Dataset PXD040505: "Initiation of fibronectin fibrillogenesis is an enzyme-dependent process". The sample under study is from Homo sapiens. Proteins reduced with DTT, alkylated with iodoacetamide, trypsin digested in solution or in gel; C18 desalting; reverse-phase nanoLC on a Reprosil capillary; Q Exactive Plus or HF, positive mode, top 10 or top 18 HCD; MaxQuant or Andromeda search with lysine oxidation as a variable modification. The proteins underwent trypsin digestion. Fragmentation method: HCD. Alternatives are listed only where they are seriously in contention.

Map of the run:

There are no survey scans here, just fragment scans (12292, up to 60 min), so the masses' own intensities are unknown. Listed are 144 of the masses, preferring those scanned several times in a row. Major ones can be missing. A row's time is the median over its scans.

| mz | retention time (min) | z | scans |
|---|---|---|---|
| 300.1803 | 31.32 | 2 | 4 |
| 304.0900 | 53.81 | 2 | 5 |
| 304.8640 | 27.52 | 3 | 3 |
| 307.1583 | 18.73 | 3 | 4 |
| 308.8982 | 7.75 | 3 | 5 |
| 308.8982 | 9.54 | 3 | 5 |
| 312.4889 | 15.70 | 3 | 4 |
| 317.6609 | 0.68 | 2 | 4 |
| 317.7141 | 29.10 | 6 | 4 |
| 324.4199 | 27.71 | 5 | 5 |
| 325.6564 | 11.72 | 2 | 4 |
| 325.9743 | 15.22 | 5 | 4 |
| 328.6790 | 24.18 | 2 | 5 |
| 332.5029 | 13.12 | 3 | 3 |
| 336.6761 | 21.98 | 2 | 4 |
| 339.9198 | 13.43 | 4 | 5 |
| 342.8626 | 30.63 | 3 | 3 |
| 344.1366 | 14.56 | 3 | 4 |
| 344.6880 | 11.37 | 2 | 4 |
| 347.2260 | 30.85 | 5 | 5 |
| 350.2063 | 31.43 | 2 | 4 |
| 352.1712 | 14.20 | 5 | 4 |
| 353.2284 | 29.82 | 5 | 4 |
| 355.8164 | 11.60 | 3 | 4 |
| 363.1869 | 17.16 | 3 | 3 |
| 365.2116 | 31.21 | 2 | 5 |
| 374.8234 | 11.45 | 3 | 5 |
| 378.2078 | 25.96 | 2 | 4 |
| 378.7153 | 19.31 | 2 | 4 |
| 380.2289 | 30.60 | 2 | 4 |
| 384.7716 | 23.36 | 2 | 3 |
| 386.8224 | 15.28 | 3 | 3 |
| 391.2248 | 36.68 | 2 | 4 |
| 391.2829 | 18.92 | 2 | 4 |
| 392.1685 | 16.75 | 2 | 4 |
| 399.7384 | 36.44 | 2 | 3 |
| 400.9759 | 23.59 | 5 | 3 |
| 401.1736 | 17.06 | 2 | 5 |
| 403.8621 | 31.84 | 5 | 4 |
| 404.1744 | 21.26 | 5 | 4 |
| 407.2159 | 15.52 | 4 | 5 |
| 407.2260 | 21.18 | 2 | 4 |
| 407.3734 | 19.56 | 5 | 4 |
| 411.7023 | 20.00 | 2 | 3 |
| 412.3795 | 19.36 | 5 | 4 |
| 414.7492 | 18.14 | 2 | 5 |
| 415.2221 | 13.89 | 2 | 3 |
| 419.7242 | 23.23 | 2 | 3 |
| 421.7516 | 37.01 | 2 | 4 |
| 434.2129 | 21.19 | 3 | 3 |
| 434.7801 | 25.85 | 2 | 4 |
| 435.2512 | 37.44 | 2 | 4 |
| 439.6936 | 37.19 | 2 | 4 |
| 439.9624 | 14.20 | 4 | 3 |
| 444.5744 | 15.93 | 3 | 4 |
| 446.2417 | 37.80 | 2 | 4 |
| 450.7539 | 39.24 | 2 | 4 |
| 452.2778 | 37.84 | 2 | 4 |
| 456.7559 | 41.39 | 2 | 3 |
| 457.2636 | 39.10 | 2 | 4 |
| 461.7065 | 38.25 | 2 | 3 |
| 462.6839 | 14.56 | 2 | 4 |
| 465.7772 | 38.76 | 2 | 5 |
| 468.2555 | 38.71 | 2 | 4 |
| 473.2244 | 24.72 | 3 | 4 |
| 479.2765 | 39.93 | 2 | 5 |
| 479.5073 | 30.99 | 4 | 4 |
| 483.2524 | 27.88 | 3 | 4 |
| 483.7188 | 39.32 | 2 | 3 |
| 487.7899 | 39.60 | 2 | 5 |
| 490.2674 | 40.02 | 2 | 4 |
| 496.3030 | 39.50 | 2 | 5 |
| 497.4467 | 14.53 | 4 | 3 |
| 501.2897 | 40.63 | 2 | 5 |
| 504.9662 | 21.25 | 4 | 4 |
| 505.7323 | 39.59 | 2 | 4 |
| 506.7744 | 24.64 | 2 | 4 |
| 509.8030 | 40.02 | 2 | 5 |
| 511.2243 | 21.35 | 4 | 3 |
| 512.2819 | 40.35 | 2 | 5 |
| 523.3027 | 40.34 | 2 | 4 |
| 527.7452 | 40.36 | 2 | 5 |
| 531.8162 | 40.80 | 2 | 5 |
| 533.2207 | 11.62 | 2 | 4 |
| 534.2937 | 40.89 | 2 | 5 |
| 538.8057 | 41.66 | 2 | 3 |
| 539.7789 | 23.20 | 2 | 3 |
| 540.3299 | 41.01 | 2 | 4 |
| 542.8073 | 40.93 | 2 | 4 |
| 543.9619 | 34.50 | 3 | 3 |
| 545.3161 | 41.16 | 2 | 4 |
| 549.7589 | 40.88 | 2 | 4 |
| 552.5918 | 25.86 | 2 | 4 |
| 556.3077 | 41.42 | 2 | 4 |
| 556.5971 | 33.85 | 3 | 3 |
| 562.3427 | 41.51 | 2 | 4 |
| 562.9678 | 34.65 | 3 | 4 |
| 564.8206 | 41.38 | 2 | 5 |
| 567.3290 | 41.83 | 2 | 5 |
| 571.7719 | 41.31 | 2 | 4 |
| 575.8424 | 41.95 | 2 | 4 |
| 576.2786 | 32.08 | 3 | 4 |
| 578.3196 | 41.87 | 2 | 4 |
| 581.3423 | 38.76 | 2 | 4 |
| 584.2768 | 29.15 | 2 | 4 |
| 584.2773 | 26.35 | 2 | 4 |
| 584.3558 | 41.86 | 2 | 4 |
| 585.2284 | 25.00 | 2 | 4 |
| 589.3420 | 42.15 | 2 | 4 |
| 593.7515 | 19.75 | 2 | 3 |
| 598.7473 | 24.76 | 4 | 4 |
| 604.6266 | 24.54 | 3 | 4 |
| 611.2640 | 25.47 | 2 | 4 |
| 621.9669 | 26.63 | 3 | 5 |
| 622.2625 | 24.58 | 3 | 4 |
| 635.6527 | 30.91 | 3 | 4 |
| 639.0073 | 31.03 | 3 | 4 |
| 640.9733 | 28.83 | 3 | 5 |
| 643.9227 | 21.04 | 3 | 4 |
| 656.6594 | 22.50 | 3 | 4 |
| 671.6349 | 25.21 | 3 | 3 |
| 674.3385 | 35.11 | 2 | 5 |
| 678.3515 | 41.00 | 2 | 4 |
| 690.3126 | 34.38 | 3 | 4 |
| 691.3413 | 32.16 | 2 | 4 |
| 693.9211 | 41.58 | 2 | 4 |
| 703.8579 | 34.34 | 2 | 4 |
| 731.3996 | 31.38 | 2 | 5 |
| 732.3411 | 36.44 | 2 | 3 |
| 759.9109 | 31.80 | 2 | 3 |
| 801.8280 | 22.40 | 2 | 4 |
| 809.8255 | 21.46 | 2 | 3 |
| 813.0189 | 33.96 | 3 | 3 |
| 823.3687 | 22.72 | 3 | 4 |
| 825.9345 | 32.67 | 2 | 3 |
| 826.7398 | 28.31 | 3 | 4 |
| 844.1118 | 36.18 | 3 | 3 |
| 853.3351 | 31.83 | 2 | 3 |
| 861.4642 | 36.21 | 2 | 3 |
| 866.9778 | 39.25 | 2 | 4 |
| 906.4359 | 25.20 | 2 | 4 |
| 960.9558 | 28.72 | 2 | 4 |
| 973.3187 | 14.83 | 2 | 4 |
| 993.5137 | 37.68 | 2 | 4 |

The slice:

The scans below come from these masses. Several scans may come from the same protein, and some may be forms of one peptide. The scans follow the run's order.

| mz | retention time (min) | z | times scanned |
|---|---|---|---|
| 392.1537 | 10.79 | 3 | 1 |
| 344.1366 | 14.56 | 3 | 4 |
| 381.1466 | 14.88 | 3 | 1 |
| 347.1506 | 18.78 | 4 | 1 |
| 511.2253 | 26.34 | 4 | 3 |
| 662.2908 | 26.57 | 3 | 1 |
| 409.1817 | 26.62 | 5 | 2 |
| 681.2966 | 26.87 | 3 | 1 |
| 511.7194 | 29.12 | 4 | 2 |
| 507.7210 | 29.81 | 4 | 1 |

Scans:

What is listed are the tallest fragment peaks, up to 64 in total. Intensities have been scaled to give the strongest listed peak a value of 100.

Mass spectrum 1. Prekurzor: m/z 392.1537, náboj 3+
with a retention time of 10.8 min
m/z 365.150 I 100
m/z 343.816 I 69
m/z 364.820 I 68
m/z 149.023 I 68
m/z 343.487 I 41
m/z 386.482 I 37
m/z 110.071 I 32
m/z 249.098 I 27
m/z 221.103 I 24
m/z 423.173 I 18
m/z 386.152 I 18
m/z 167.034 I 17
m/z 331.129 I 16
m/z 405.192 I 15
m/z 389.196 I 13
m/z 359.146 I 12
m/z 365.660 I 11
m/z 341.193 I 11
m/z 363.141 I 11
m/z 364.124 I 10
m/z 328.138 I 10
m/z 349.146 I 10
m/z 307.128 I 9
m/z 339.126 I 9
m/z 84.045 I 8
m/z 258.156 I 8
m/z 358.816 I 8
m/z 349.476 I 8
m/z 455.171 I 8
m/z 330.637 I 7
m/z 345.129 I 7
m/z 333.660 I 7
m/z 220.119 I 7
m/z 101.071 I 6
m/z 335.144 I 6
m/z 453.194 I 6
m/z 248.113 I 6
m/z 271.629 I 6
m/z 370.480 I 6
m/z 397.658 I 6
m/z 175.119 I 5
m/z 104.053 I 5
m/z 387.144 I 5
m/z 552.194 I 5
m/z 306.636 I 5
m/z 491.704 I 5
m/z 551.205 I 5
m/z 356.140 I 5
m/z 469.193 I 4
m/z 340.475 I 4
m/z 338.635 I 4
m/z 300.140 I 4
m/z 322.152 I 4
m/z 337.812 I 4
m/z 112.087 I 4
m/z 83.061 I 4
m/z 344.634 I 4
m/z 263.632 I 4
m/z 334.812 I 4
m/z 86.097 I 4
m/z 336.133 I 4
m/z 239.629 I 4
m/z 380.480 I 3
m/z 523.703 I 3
Likeliest peptide: QHDMGHM(+15.99)M(+15.99)R
How sure: low, 60%
Runners-up: QHDM(+15.99)GHMM(+15.99)R, very low, 30%; QHDM(+15.99)GHM(+15.99)MR, very low, 5%
Too few site-determining ions to place the modification firmly.
Fragment matches under the best match: {"175.119": "y(1)", "322.152": "y(2)", "469.193": "y(3)", "397.658": "y(6)++", "455.171": "y(7)++", "523.703": "y(8)++", "258.156": "y(2)-CH4SO", "405.192": "y(3)-CH4SO", "365.660": "y(6)-CH4SO++", "423.173": "y(7)-CH4SO++", "491.704": "y(8)-CH4SO++", "248.113": "b(2)-H2O", "249.098": "b(2)-NH3", "363.141": "b(3)-H2O", "364.124": "b(3)-NH3", "551.205": "b(5)-H2O", "552.194": "b(5)-NH3", "344.634": "b(6)-H2O++", "345.129": "b(6)-NH3++", "101.071": "a(1)", "386.152": "prec-H2O+++", "386.482": "prec-NH3+++", "84.045": "immonium Q-NH3", "104.053": "immonium M", "110.071": "immonium H", "112.087": "immonium R-NH3"}

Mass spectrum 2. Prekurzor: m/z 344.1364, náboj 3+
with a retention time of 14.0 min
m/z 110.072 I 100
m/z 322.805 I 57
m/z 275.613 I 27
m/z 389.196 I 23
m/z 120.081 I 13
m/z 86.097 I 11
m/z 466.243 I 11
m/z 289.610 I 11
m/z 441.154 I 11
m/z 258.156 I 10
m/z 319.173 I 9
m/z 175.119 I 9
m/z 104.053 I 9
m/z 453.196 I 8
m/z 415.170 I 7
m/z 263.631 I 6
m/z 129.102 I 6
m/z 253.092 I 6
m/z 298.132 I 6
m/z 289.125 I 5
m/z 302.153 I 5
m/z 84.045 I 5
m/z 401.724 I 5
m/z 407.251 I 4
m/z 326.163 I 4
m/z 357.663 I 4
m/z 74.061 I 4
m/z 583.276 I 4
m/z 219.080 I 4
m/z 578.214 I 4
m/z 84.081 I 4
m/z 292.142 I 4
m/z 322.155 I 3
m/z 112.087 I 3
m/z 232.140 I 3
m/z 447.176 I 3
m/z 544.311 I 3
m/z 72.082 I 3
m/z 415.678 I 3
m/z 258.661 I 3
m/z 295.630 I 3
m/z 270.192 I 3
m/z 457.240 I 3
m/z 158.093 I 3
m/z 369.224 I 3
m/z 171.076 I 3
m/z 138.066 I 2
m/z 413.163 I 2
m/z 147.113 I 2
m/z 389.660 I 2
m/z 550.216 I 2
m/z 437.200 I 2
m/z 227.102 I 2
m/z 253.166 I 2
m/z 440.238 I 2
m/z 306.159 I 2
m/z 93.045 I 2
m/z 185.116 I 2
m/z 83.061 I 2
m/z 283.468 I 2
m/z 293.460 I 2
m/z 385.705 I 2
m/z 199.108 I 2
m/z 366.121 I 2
Likeliest peptide: HDMGHM(+15.99)MR
How sure: low, 55%
Runners-up: HDMGHMM(+15.99)R, low, 45%
Too few site-determining ions to place the modification firmly.
Fragment matches under the best match: {"175.119": "y(1)", "306.159": "y(2)", "453.196": "y(3)", "227.102": "y(3)++", "295.630": "y(4)++", "389.660": "y(6)++", "447.176": "y(7)++", "253.092": "b(2)", "441.154": "b(4)", "578.214": "b(5)", "289.610": "b(5)++", "158.093": "y(1)-NH3", "389.196": "y(3)-CH4SO", "263.631": "y(4)-CH4SO++", "583.276": "y(5)-CH4SO", "357.663": "y(6)-CH4SO++", "366.121": "b(3)-H2O", "413.163": "a(4)", "550.216": "a(5)", "322.805": "prec-CH4SO+++", "104.053": "immonium M", "110.072": "immonium H", "112.087": "immonium R-NH3"}

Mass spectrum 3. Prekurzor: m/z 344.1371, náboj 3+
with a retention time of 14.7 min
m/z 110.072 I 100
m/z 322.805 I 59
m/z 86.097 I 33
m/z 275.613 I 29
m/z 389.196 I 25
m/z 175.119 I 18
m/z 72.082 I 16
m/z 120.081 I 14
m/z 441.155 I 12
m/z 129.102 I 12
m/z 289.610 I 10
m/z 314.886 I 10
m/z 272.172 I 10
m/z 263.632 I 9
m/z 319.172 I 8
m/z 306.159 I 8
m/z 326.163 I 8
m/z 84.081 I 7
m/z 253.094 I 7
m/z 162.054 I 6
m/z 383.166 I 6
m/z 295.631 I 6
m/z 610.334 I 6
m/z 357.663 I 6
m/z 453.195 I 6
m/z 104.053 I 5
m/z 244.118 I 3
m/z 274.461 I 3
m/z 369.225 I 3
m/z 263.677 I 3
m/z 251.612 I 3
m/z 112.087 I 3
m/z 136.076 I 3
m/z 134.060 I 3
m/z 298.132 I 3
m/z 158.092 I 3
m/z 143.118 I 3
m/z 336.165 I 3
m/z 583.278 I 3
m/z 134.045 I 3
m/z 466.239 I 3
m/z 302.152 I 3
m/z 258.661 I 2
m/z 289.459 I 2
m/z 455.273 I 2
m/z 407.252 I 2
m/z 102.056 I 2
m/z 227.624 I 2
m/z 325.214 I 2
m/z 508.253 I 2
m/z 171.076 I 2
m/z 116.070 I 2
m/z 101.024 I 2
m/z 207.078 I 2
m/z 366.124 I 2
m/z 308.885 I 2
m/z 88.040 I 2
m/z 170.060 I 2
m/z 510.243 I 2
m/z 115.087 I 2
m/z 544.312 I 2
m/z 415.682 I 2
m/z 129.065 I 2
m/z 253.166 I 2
Likeliest peptide: HDMGHM(+15.99)MR
How sure: high, 95%
Fragment matches: {"175.119": "y(1)", "306.159": "y(2)", "453.195": "y(3)", "295.631": "y(4)++", "253.094": "b(2)", "441.155": "b(4)", "289.610": "b(5)++", "158.092": "y(1)-NH3", "389.196": "y(3)-CH4SO", "263.632": "y(4)-CH4SO++", "583.278": "y(5)-CH4SO", "366.124": "b(3)-H2O", "322.805": "prec-CH4SO+++", "88.040": "immonium D", "104.053": "immonium M", "110.072": "immonium H", "112.087": "immonium R-NH3"}

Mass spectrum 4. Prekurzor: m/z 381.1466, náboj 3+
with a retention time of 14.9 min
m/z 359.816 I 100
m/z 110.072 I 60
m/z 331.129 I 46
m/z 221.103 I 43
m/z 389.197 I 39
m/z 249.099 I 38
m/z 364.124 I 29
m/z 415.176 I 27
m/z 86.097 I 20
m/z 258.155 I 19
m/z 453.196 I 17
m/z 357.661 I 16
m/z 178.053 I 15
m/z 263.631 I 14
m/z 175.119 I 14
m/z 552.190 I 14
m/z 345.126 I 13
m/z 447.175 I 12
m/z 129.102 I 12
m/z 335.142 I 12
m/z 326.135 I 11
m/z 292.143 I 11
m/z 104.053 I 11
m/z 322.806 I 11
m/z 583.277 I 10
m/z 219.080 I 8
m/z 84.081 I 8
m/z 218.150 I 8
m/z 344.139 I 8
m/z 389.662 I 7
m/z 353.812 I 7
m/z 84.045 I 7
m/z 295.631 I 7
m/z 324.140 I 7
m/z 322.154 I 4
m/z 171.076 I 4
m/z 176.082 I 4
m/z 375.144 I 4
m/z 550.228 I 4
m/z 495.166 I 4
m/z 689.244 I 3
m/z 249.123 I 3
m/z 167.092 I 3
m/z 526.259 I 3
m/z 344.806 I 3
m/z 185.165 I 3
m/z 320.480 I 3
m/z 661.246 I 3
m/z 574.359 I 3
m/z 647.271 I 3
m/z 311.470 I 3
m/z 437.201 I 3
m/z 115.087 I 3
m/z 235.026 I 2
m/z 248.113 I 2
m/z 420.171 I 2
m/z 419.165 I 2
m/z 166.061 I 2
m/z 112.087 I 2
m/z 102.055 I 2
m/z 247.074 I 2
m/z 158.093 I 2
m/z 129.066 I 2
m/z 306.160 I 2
Compared with scan 3, the neutral mass is about 111.03 Da heavier. The peaks in common include that scan's y(1), y(2), y(3) and y(4)++. Moved by the same mass, divided by the ion's charge: scan 3's b(2) to 364.124 (b(3) here), b(4) to 552.190 (b(5) here), b(5)++ to 345.126 (b(6)++ here).
Likeliest peptide: (-17.03)-QHDMGHM(+15.99)MR
How sure: low, 60%
Runners-up: (-17.03)-QHDMGHMM(+15.99)R, low, 40%
Too few site-determining ions to place the modification firmly.
Fragment matches under the best match: {"175.119": "y(1)", "306.160": "y(2)", "453.196": "y(3)", "295.631": "y(4)++", "647.271": "y(5)", "324.140": "y(5)++", "389.662": "y(6)++", "447.175": "y(7)++", "344.139": "y(8)+++", "249.099": "b(2)", "364.124": "b(3)", "495.166": "b(4)", "552.190": "b(5)", "689.244": "b(6)", "345.126": "b(6)++", "158.093": "y(1)-NH3", "389.197": "y(3)-CH4SO", "526.259": "y(4)-CH4SO", "263.631": "y(4)-CH4SO++", "583.277": "y(5)-CH4SO", "292.143": "y(5)-CH4SO++", "357.661": "y(6)-CH4SO++", "415.176": "y(7)-CH4SO++", "84.045": "a(1)", "221.103": "a(2)", "359.816": "prec-CH4SO+++", "375.144": "prec-H2O+++", "104.053": "immonium M", "110.072": "immonium H", "112.087": "immonium R-NH3"}

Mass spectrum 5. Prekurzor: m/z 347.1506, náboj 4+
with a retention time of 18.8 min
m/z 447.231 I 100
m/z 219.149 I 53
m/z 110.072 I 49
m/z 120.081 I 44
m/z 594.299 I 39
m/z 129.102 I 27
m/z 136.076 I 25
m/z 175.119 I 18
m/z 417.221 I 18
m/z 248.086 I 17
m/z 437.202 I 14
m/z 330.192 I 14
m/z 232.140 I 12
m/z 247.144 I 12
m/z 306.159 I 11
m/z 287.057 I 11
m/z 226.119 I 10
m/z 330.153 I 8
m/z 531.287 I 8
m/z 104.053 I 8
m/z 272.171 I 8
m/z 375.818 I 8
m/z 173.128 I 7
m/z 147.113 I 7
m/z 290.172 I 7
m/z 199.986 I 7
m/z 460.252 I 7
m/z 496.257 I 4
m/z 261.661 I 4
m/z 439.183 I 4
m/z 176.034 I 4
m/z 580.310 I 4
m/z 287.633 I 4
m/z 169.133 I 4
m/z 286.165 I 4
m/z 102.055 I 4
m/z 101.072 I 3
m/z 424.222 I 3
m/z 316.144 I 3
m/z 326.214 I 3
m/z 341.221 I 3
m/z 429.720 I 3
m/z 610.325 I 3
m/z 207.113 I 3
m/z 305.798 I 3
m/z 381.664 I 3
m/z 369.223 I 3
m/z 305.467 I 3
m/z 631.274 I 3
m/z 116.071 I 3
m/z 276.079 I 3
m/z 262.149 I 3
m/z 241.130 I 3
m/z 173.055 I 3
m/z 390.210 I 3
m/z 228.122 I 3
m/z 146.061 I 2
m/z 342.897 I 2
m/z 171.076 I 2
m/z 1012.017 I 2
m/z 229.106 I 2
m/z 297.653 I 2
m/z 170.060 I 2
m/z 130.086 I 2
Likeliest peptide: DKQHDMGHMMR
How sure: high, 95%
Fragment matches: {"175.119": "y(1)", "306.159": "y(2)", "437.202": "y(3)", "287.633": "y(4)++", "631.274": "y(5)", "316.144": "y(5)++", "381.664": "y(6)++", "226.119": "b(2)-H2O", "342.897": "prec-NH3++++", "101.072": "immonium Q", "104.053": "immonium M", "110.072": "immonium H"}

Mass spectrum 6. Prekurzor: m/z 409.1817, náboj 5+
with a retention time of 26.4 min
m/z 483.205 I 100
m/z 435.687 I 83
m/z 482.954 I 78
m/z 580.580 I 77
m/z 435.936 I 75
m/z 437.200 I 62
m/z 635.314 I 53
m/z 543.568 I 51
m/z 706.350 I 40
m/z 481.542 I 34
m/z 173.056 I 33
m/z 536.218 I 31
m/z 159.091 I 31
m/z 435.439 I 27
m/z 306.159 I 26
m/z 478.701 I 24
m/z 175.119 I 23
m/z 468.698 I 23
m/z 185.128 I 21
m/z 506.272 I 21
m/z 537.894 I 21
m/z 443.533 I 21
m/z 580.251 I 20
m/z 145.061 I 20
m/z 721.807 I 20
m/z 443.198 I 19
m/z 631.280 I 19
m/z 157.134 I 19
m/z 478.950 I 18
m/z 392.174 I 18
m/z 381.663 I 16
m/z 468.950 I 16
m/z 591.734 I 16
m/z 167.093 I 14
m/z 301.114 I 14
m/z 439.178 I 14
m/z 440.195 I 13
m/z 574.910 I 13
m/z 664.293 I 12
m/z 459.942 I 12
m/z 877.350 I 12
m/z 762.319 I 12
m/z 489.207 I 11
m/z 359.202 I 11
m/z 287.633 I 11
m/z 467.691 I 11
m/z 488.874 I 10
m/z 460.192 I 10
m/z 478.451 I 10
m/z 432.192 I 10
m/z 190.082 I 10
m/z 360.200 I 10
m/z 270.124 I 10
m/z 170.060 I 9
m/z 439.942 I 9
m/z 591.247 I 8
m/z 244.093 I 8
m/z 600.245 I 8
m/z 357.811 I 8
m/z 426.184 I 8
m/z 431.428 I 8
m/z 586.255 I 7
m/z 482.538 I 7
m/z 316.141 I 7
Against scan 5, the neutral mass is about 656.30 Da heavier. Shared peaks include scan 5's y(1), y(2), y(3), y(4)++, y(5), y(5)++ and y(6)++.
Likeliest peptide: IGDQWDKQH(+57.02)DMGHMMR
How sure: high, 85%
Fragment matches: {"175.119": "y(1)", "306.159": "y(2)", "437.200": "y(3)", "287.633": "y(4)++", "631.280": "y(5)", "316.141": "y(5)++", "762.319": "y(6)", "381.663": "y(6)++", "877.350": "y(7)", "439.178": "y(7)++", "536.218": "y(8)++", "357.811": "y(8)+++", "600.245": "y(9)++", "664.293": "y(10)++", "443.198": "y(10)+++", "721.807": "y(11)++", "481.542": "y(11)+++", "543.568": "y(12)+++", "586.255": "y(13)+++", "591.247": "y(9)-H2O++", "591.734": "y(9)-NH3++", "301.114": "int GDQ", "159.091": "immonium W", "443.533": "y(10)+++ isotope"}

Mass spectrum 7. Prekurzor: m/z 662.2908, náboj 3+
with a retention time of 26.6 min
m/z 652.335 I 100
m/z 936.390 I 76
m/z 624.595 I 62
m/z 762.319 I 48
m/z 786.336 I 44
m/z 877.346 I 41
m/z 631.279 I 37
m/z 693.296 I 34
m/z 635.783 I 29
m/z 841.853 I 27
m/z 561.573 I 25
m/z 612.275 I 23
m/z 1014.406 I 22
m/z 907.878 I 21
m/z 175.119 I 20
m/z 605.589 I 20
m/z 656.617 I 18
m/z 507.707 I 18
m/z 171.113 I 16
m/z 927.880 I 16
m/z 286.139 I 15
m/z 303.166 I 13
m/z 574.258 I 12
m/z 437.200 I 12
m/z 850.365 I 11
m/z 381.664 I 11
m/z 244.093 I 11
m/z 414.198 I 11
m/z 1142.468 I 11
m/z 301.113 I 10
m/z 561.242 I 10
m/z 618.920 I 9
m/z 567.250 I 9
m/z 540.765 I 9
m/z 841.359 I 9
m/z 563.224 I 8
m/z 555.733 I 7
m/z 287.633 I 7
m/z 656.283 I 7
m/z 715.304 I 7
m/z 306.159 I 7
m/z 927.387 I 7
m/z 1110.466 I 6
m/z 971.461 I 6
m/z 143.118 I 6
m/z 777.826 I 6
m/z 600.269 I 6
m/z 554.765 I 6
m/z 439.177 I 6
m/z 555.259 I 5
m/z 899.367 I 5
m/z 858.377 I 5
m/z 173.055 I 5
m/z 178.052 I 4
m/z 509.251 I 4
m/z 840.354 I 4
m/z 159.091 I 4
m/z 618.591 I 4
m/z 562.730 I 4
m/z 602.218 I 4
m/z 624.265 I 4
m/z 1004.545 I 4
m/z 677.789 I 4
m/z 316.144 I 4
Compared with scan 6, this peptide measures about 57.02 Da lighter. Recurring here: that scan's y(3), y(4)++, y(5), y(5)++, y(6), y(6)++, y(7) and y(7)++. Moved by the same mass, divided by the ion's charge: that scan's y(8)++ to 507.707, y(10)++ to 635.783, y(11)++ to 693.296, y(13)+++ to 567.250.
Likeliest peptide: IGDQWDKQHDMGHMMR
How sure: very high, 99%
Fragment matches: {"175.119": "y(1)", "306.159": "y(2)", "437.200": "y(3)", "574.258": "y(4)", "287.633": "y(4)++", "631.279": "y(5)", "316.144": "y(5)++", "762.319": "y(6)", "381.664": "y(6)++", "877.346": "y(7)", "439.177": "y(7)++", "1014.406": "y(8)", "507.707": "y(8)++", "1142.468": "y(9)", "635.783": "y(10)++", "693.296": "y(11)++", "786.336": "y(12)++", "850.365": "y(13)++", "567.250": "y(13)+++", "907.878": "y(14)++", "605.589": "y(14)+++", "936.390": "y(15)++", "624.595": "y(15)+++", "171.113": "b(2)", "286.139": "b(3)", "414.198": "b(4)", "715.304": "b(6)", "971.461": "b(8)", "554.765": "b(9)++", "612.275": "b(10)++", "677.789": "b(11)++", "840.354": "b(14)++", "562.730": "y(9)-H2O++", "563.224": "y(9)-NH3++", "777.826": "y(12)-NH3++", "841.359": "y(13)-H2O++", "841.853": "y(13)-NH3++", "899.367": "y(14)-NH3++", "927.387": "y(15)-H2O++", "927.880": "y(15)-NH3++", "143.118": "a(2)", "656.283": "prec-H2O+++", "656.617": "prec-NH3+++", "173.055": "int GD", "244.093": "int DQ", "301.113": "int GDQ", "159.091": "immonium W"}

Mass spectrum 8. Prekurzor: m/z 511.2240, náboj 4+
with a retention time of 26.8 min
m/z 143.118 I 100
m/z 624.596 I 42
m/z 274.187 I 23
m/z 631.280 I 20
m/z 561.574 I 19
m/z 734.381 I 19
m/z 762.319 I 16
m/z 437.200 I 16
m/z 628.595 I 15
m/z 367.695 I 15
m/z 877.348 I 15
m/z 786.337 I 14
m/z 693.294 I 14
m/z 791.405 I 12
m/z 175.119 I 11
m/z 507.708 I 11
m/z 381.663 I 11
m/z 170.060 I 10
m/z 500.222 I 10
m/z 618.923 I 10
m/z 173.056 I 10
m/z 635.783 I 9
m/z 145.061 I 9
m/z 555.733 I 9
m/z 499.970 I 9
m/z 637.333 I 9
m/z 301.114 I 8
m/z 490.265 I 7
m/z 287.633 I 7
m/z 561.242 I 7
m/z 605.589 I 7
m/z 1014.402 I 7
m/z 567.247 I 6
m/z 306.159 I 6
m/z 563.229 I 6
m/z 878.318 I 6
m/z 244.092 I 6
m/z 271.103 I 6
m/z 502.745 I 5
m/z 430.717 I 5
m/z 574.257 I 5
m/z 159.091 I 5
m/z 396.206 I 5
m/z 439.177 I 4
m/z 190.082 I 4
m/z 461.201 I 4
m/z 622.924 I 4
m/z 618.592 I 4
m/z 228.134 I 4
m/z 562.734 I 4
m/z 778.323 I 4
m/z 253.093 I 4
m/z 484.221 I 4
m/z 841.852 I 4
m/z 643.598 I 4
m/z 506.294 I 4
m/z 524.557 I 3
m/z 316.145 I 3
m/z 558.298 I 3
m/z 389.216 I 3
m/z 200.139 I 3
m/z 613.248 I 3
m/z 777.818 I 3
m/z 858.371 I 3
The same neutral mass as scan 6, at another charge and at about the same time. A modification may sit on another residue here, which would move the fragments between the two sites. The peaks in common include that scan's y(3), y(4)++, y(5), y(5)++, y(6), y(6)++, y(7) and y(7)++.
Likeliest peptide: (+57.02)-IGDQWDKQHDMGHMMR
How sure: moderate, 65%
Fragment matches: {"175.119": "y(1)", "306.159": "y(2)", "437.200": "y(3)", "574.257": "y(4)", "287.633": "y(4)++", "631.280": "y(5)", "316.145": "y(5)++", "762.319": "y(6)", "381.663": "y(6)++", "877.348": "y(7)", "439.177": "y(7)++", "1014.402": "y(8)", "507.708": "y(8)++", "635.783": "y(10)++", "693.294": "y(11)++", "786.337": "y(12)++", "524.557": "y(12)+++", "567.247": "y(13)+++", "605.589": "y(14)+++", "624.596": "y(15)+++", "228.134": "b(2)", "562.734": "y(9)-H2O++", "777.818": "y(12)-NH3++", "841.852": "y(13)-NH3++", "143.118": "a(1)", "200.139": "a(2)", "145.061": "int GD-CO", "173.056": "int GD", "244.092": "int DQ", "253.093": "int HD", "301.114": "int GDQ", "159.091": "immonium W", "778.323": "y(12)-NH3++ isotope"}

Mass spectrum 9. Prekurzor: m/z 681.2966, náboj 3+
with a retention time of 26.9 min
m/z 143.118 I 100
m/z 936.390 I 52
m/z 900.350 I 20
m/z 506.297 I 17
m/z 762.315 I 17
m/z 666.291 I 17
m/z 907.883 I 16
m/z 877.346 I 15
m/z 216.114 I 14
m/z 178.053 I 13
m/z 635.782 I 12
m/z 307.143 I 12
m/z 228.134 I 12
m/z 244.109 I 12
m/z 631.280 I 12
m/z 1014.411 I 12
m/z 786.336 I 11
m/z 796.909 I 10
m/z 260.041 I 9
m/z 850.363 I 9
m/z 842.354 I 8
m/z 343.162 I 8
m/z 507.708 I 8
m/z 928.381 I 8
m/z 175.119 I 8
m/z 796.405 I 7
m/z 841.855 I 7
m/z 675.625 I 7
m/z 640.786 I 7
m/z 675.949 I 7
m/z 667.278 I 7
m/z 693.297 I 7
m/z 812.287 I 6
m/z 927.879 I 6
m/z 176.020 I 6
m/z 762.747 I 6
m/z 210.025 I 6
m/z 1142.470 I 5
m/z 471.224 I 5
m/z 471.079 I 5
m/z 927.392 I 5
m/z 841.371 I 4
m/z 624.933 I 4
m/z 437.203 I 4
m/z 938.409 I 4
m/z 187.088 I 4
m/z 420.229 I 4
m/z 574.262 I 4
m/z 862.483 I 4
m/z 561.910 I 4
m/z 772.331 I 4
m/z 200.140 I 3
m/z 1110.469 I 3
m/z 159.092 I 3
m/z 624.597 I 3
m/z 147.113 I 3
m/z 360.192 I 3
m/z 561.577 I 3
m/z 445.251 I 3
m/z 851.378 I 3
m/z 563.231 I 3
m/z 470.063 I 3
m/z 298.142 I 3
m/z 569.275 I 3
Same neutral mass as scan 6, at another charge and at about the same time. A modification may sit on another residue here, which would move the fragments between the two sites. The peaks in common include scan 6's y(1), y(3), y(5), y(6) and y(7).
Likeliest peptide: (+57.02)-IGDQWDKQHDMGHMMR
How sure: high, 85%
Fragment matches: {"175.119": "y(1)", "437.203": "y(3)", "574.262": "y(4)", "631.280": "y(5)", "762.315": "y(6)", "877.346": "y(7)", "1014.411": "y(8)", "507.708": "y(8)++", "1142.470": "y(9)", "635.782": "y(10)++", "693.297": "y(11)++", "786.336": "y(12)++", "850.363": "y(13)++", "907.883": "y(14)++", "936.390": "y(15)++", "624.597": "y(15)+++", "228.134": "b(2)", "343.162": "b(3)", "471.224": "b(4)", "772.331": "b(6)", "640.786": "b(10)++", "563.231": "y(9)-NH3++", "841.371": "y(13)-H2O++", "841.855": "y(13)-NH3++", "927.392": "y(15)-H2O++", "927.879": "y(15)-NH3++", "143.118": "a(1)", "200.140": "a(2)", "675.625": "prec-NH3+++", "159.092": "immonium W", "624.933": "y(15)+++ isotope", "842.354": "y(13)-NH3++ isotope", "928.381": "y(15)-NH3++ isotope"}

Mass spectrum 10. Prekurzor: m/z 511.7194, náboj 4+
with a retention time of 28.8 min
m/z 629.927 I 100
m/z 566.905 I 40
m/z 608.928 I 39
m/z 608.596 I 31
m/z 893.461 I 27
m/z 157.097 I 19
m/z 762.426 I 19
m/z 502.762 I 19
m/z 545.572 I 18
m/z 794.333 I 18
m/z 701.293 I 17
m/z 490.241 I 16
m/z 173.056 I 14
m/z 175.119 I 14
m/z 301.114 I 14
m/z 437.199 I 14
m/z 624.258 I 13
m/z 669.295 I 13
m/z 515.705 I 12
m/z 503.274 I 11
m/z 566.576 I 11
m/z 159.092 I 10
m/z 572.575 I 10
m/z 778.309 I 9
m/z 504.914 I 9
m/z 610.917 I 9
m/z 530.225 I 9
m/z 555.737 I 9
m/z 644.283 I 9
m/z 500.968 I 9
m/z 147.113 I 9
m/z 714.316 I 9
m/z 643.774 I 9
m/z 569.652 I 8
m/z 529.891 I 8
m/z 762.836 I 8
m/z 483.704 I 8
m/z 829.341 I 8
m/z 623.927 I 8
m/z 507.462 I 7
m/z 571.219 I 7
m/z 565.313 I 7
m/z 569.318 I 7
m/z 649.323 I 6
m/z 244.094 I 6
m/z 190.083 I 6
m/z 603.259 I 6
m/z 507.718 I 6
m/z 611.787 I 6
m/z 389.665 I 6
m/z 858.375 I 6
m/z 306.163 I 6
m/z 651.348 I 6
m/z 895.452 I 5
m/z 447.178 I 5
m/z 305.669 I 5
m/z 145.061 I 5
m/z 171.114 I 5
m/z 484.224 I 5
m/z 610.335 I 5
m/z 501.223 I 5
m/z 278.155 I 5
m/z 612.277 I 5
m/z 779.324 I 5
Compared with scan 6, this peptide measures about 1.98 Da heavier. The peaks in common include that scan's y(1), y(2) and y(3).
Likeliest peptide: (+43.01)-IGDQWDKQHDM(+15.99)GHMMR
How sure: moderate, 70%
Fragment matches: {"175.119": "y(1)", "306.163": "y(2)", "437.199": "y(3)", "778.309": "y(6)", "389.665": "y(6)++", "447.178": "y(7)++", "515.705": "y(8)++", "643.774": "y(10)++", "701.293": "y(11)++", "794.333": "y(12)++", "529.891": "y(12)+++", "858.375": "y(13)++", "572.575": "y(13)+++", "610.917": "y(14)+++", "629.927": "y(15)+++", "157.097": "b(1)", "623.927": "b(15)+++", "714.316": "y(6)-CH4SO", "829.341": "y(7)-CH4SO", "483.704": "y(8)-CH4SO++", "571.219": "y(9)-NH3++", "669.295": "y(11)-CH4SO++", "507.462": "prec-NH3++++", "301.114": "int GDQ", "159.092": "immonium W", "507.718": "prec-NH3++++ isotope", "530.225": "y(12)+++ isotope", "624.258": "b(15)+++ isotope"}

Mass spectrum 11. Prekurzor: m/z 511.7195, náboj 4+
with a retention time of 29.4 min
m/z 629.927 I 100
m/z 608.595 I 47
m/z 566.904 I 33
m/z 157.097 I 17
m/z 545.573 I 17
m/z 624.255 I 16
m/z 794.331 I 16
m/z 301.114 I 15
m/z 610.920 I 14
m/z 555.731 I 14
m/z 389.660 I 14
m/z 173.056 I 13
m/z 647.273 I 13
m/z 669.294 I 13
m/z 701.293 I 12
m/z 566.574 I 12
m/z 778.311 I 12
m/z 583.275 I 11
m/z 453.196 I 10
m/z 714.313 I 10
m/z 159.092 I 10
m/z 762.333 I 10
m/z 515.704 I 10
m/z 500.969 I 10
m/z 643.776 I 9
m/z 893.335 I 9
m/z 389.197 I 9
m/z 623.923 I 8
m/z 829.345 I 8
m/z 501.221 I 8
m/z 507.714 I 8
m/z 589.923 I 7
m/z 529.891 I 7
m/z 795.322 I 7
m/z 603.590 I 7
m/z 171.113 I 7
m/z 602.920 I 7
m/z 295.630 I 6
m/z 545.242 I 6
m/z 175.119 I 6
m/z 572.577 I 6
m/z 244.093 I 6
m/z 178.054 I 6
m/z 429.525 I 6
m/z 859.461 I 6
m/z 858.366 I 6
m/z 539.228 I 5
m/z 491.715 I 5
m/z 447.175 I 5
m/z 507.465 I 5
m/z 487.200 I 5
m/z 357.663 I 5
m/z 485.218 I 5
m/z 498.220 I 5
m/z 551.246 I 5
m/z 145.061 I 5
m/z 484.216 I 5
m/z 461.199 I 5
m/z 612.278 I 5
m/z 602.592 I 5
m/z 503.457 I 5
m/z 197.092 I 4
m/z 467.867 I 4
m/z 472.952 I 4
Likeliest peptide: (+43.01)-IGDQWDKQHDMGHM(+15.99)MR
How sure: low, 40%
Runners-up: (+43.01)-IGDQWDKQHDMGHMM(+15.99)R, low, 40%
Too few site-determining ions to place the modification firmly.
Fragment matches under the best match: {"175.119": "y(1)", "453.196": "y(3)", "295.630": "y(4)++", "647.273": "y(5)", "778.311": "y(6)", "389.660": "y(6)++", "893.335": "y(7)", "447.175": "y(7)++", "515.704": "y(8)++", "643.776": "y(10)++", "429.525": "y(10)+++", "701.293": "y(11)++", "467.867": "y(11)+++", "794.331": "y(12)++", "529.891": "y(12)+++", "858.366": "y(13)++", "572.577": "y(13)+++", "610.920": "y(14)+++", "629.927": "y(15)+++", "157.097": "b(1)", "623.923": "b(15)+++", "389.197": "y(3)-CH4SO", "583.275": "y(5)-CH4SO", "714.313": "y(6)-CH4SO", "357.663": "y(6)-CH4SO++", "829.345": "y(7)-CH4SO", "669.294": "y(11)-CH4SO++", "762.333": "y(12)-CH4SO++", "507.465": "prec-NH3++++", "145.061": "int GD-CO", "173.056": "int GD", "244.093": "int DQ", "301.114": "int GDQ", "159.092": "immonium W", "507.714": "prec-NH3++++ isotope", "624.255": "b(15)+++ isotope"}

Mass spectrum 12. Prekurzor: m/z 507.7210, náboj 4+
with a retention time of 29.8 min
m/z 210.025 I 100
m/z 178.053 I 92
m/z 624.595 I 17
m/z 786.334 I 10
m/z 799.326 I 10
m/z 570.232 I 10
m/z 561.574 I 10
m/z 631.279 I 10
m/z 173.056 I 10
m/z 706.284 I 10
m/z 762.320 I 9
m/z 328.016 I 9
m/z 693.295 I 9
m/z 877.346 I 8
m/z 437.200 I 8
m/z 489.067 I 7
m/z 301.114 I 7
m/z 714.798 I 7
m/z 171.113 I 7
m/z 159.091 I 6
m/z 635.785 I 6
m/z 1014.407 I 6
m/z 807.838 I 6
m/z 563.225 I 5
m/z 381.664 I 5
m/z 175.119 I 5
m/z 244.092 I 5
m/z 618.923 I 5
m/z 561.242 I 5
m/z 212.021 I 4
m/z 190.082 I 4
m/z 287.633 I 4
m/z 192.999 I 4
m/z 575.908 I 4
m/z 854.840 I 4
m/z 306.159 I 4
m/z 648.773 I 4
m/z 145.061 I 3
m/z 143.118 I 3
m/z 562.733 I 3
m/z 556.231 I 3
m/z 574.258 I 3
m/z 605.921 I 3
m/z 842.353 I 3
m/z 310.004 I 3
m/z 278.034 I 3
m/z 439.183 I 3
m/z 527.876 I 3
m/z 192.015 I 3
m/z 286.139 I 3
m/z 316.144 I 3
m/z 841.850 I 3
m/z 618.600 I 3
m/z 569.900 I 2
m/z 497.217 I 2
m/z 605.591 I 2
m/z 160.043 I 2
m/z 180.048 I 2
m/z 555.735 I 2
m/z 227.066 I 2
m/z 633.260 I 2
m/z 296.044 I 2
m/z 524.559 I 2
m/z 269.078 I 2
Likeliest peptide: none found

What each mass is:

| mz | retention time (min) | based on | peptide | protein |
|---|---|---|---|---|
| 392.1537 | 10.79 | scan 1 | QHDMGHM(+15.99)M(+15.99)R (site uncertain) | FN1 |
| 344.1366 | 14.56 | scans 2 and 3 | HDMGHM(+15.99)MR | FN1 |
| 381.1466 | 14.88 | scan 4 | (-17.03)-QHDMGHM(+15.99)MR (site uncertain) | FN1 |
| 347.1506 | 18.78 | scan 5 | DKQHDMGHMMR | FN1 |
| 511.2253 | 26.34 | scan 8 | (+57.02)-IGDQWDKQHDMGHMMR (uncertain) | FN1, if the peptide is right |
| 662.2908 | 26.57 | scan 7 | IGDQWDKQHDMGHMMR | FN1 |
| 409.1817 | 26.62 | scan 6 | IGDQWDKQH(+57.02)DMGHMMR | FN1 |
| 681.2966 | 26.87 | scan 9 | (+57.02)-IGDQWDKQHDMGHMMR | FN1 |
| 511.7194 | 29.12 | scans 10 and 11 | (+43.01)-IGDQWDKQHDM(+15.99)GHMMR (uncertain) | FN1, if the peptide is right |
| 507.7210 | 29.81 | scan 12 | unknown | - |

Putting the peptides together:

- Scans 1, 2, 3, 4, 5, 6, 7 and 9: 4 peptides of Fibronectin (FN1, P02751). These scans cover residues 480-495 of its 2477 residues. Scans 8, 10 and 11 may belong here too.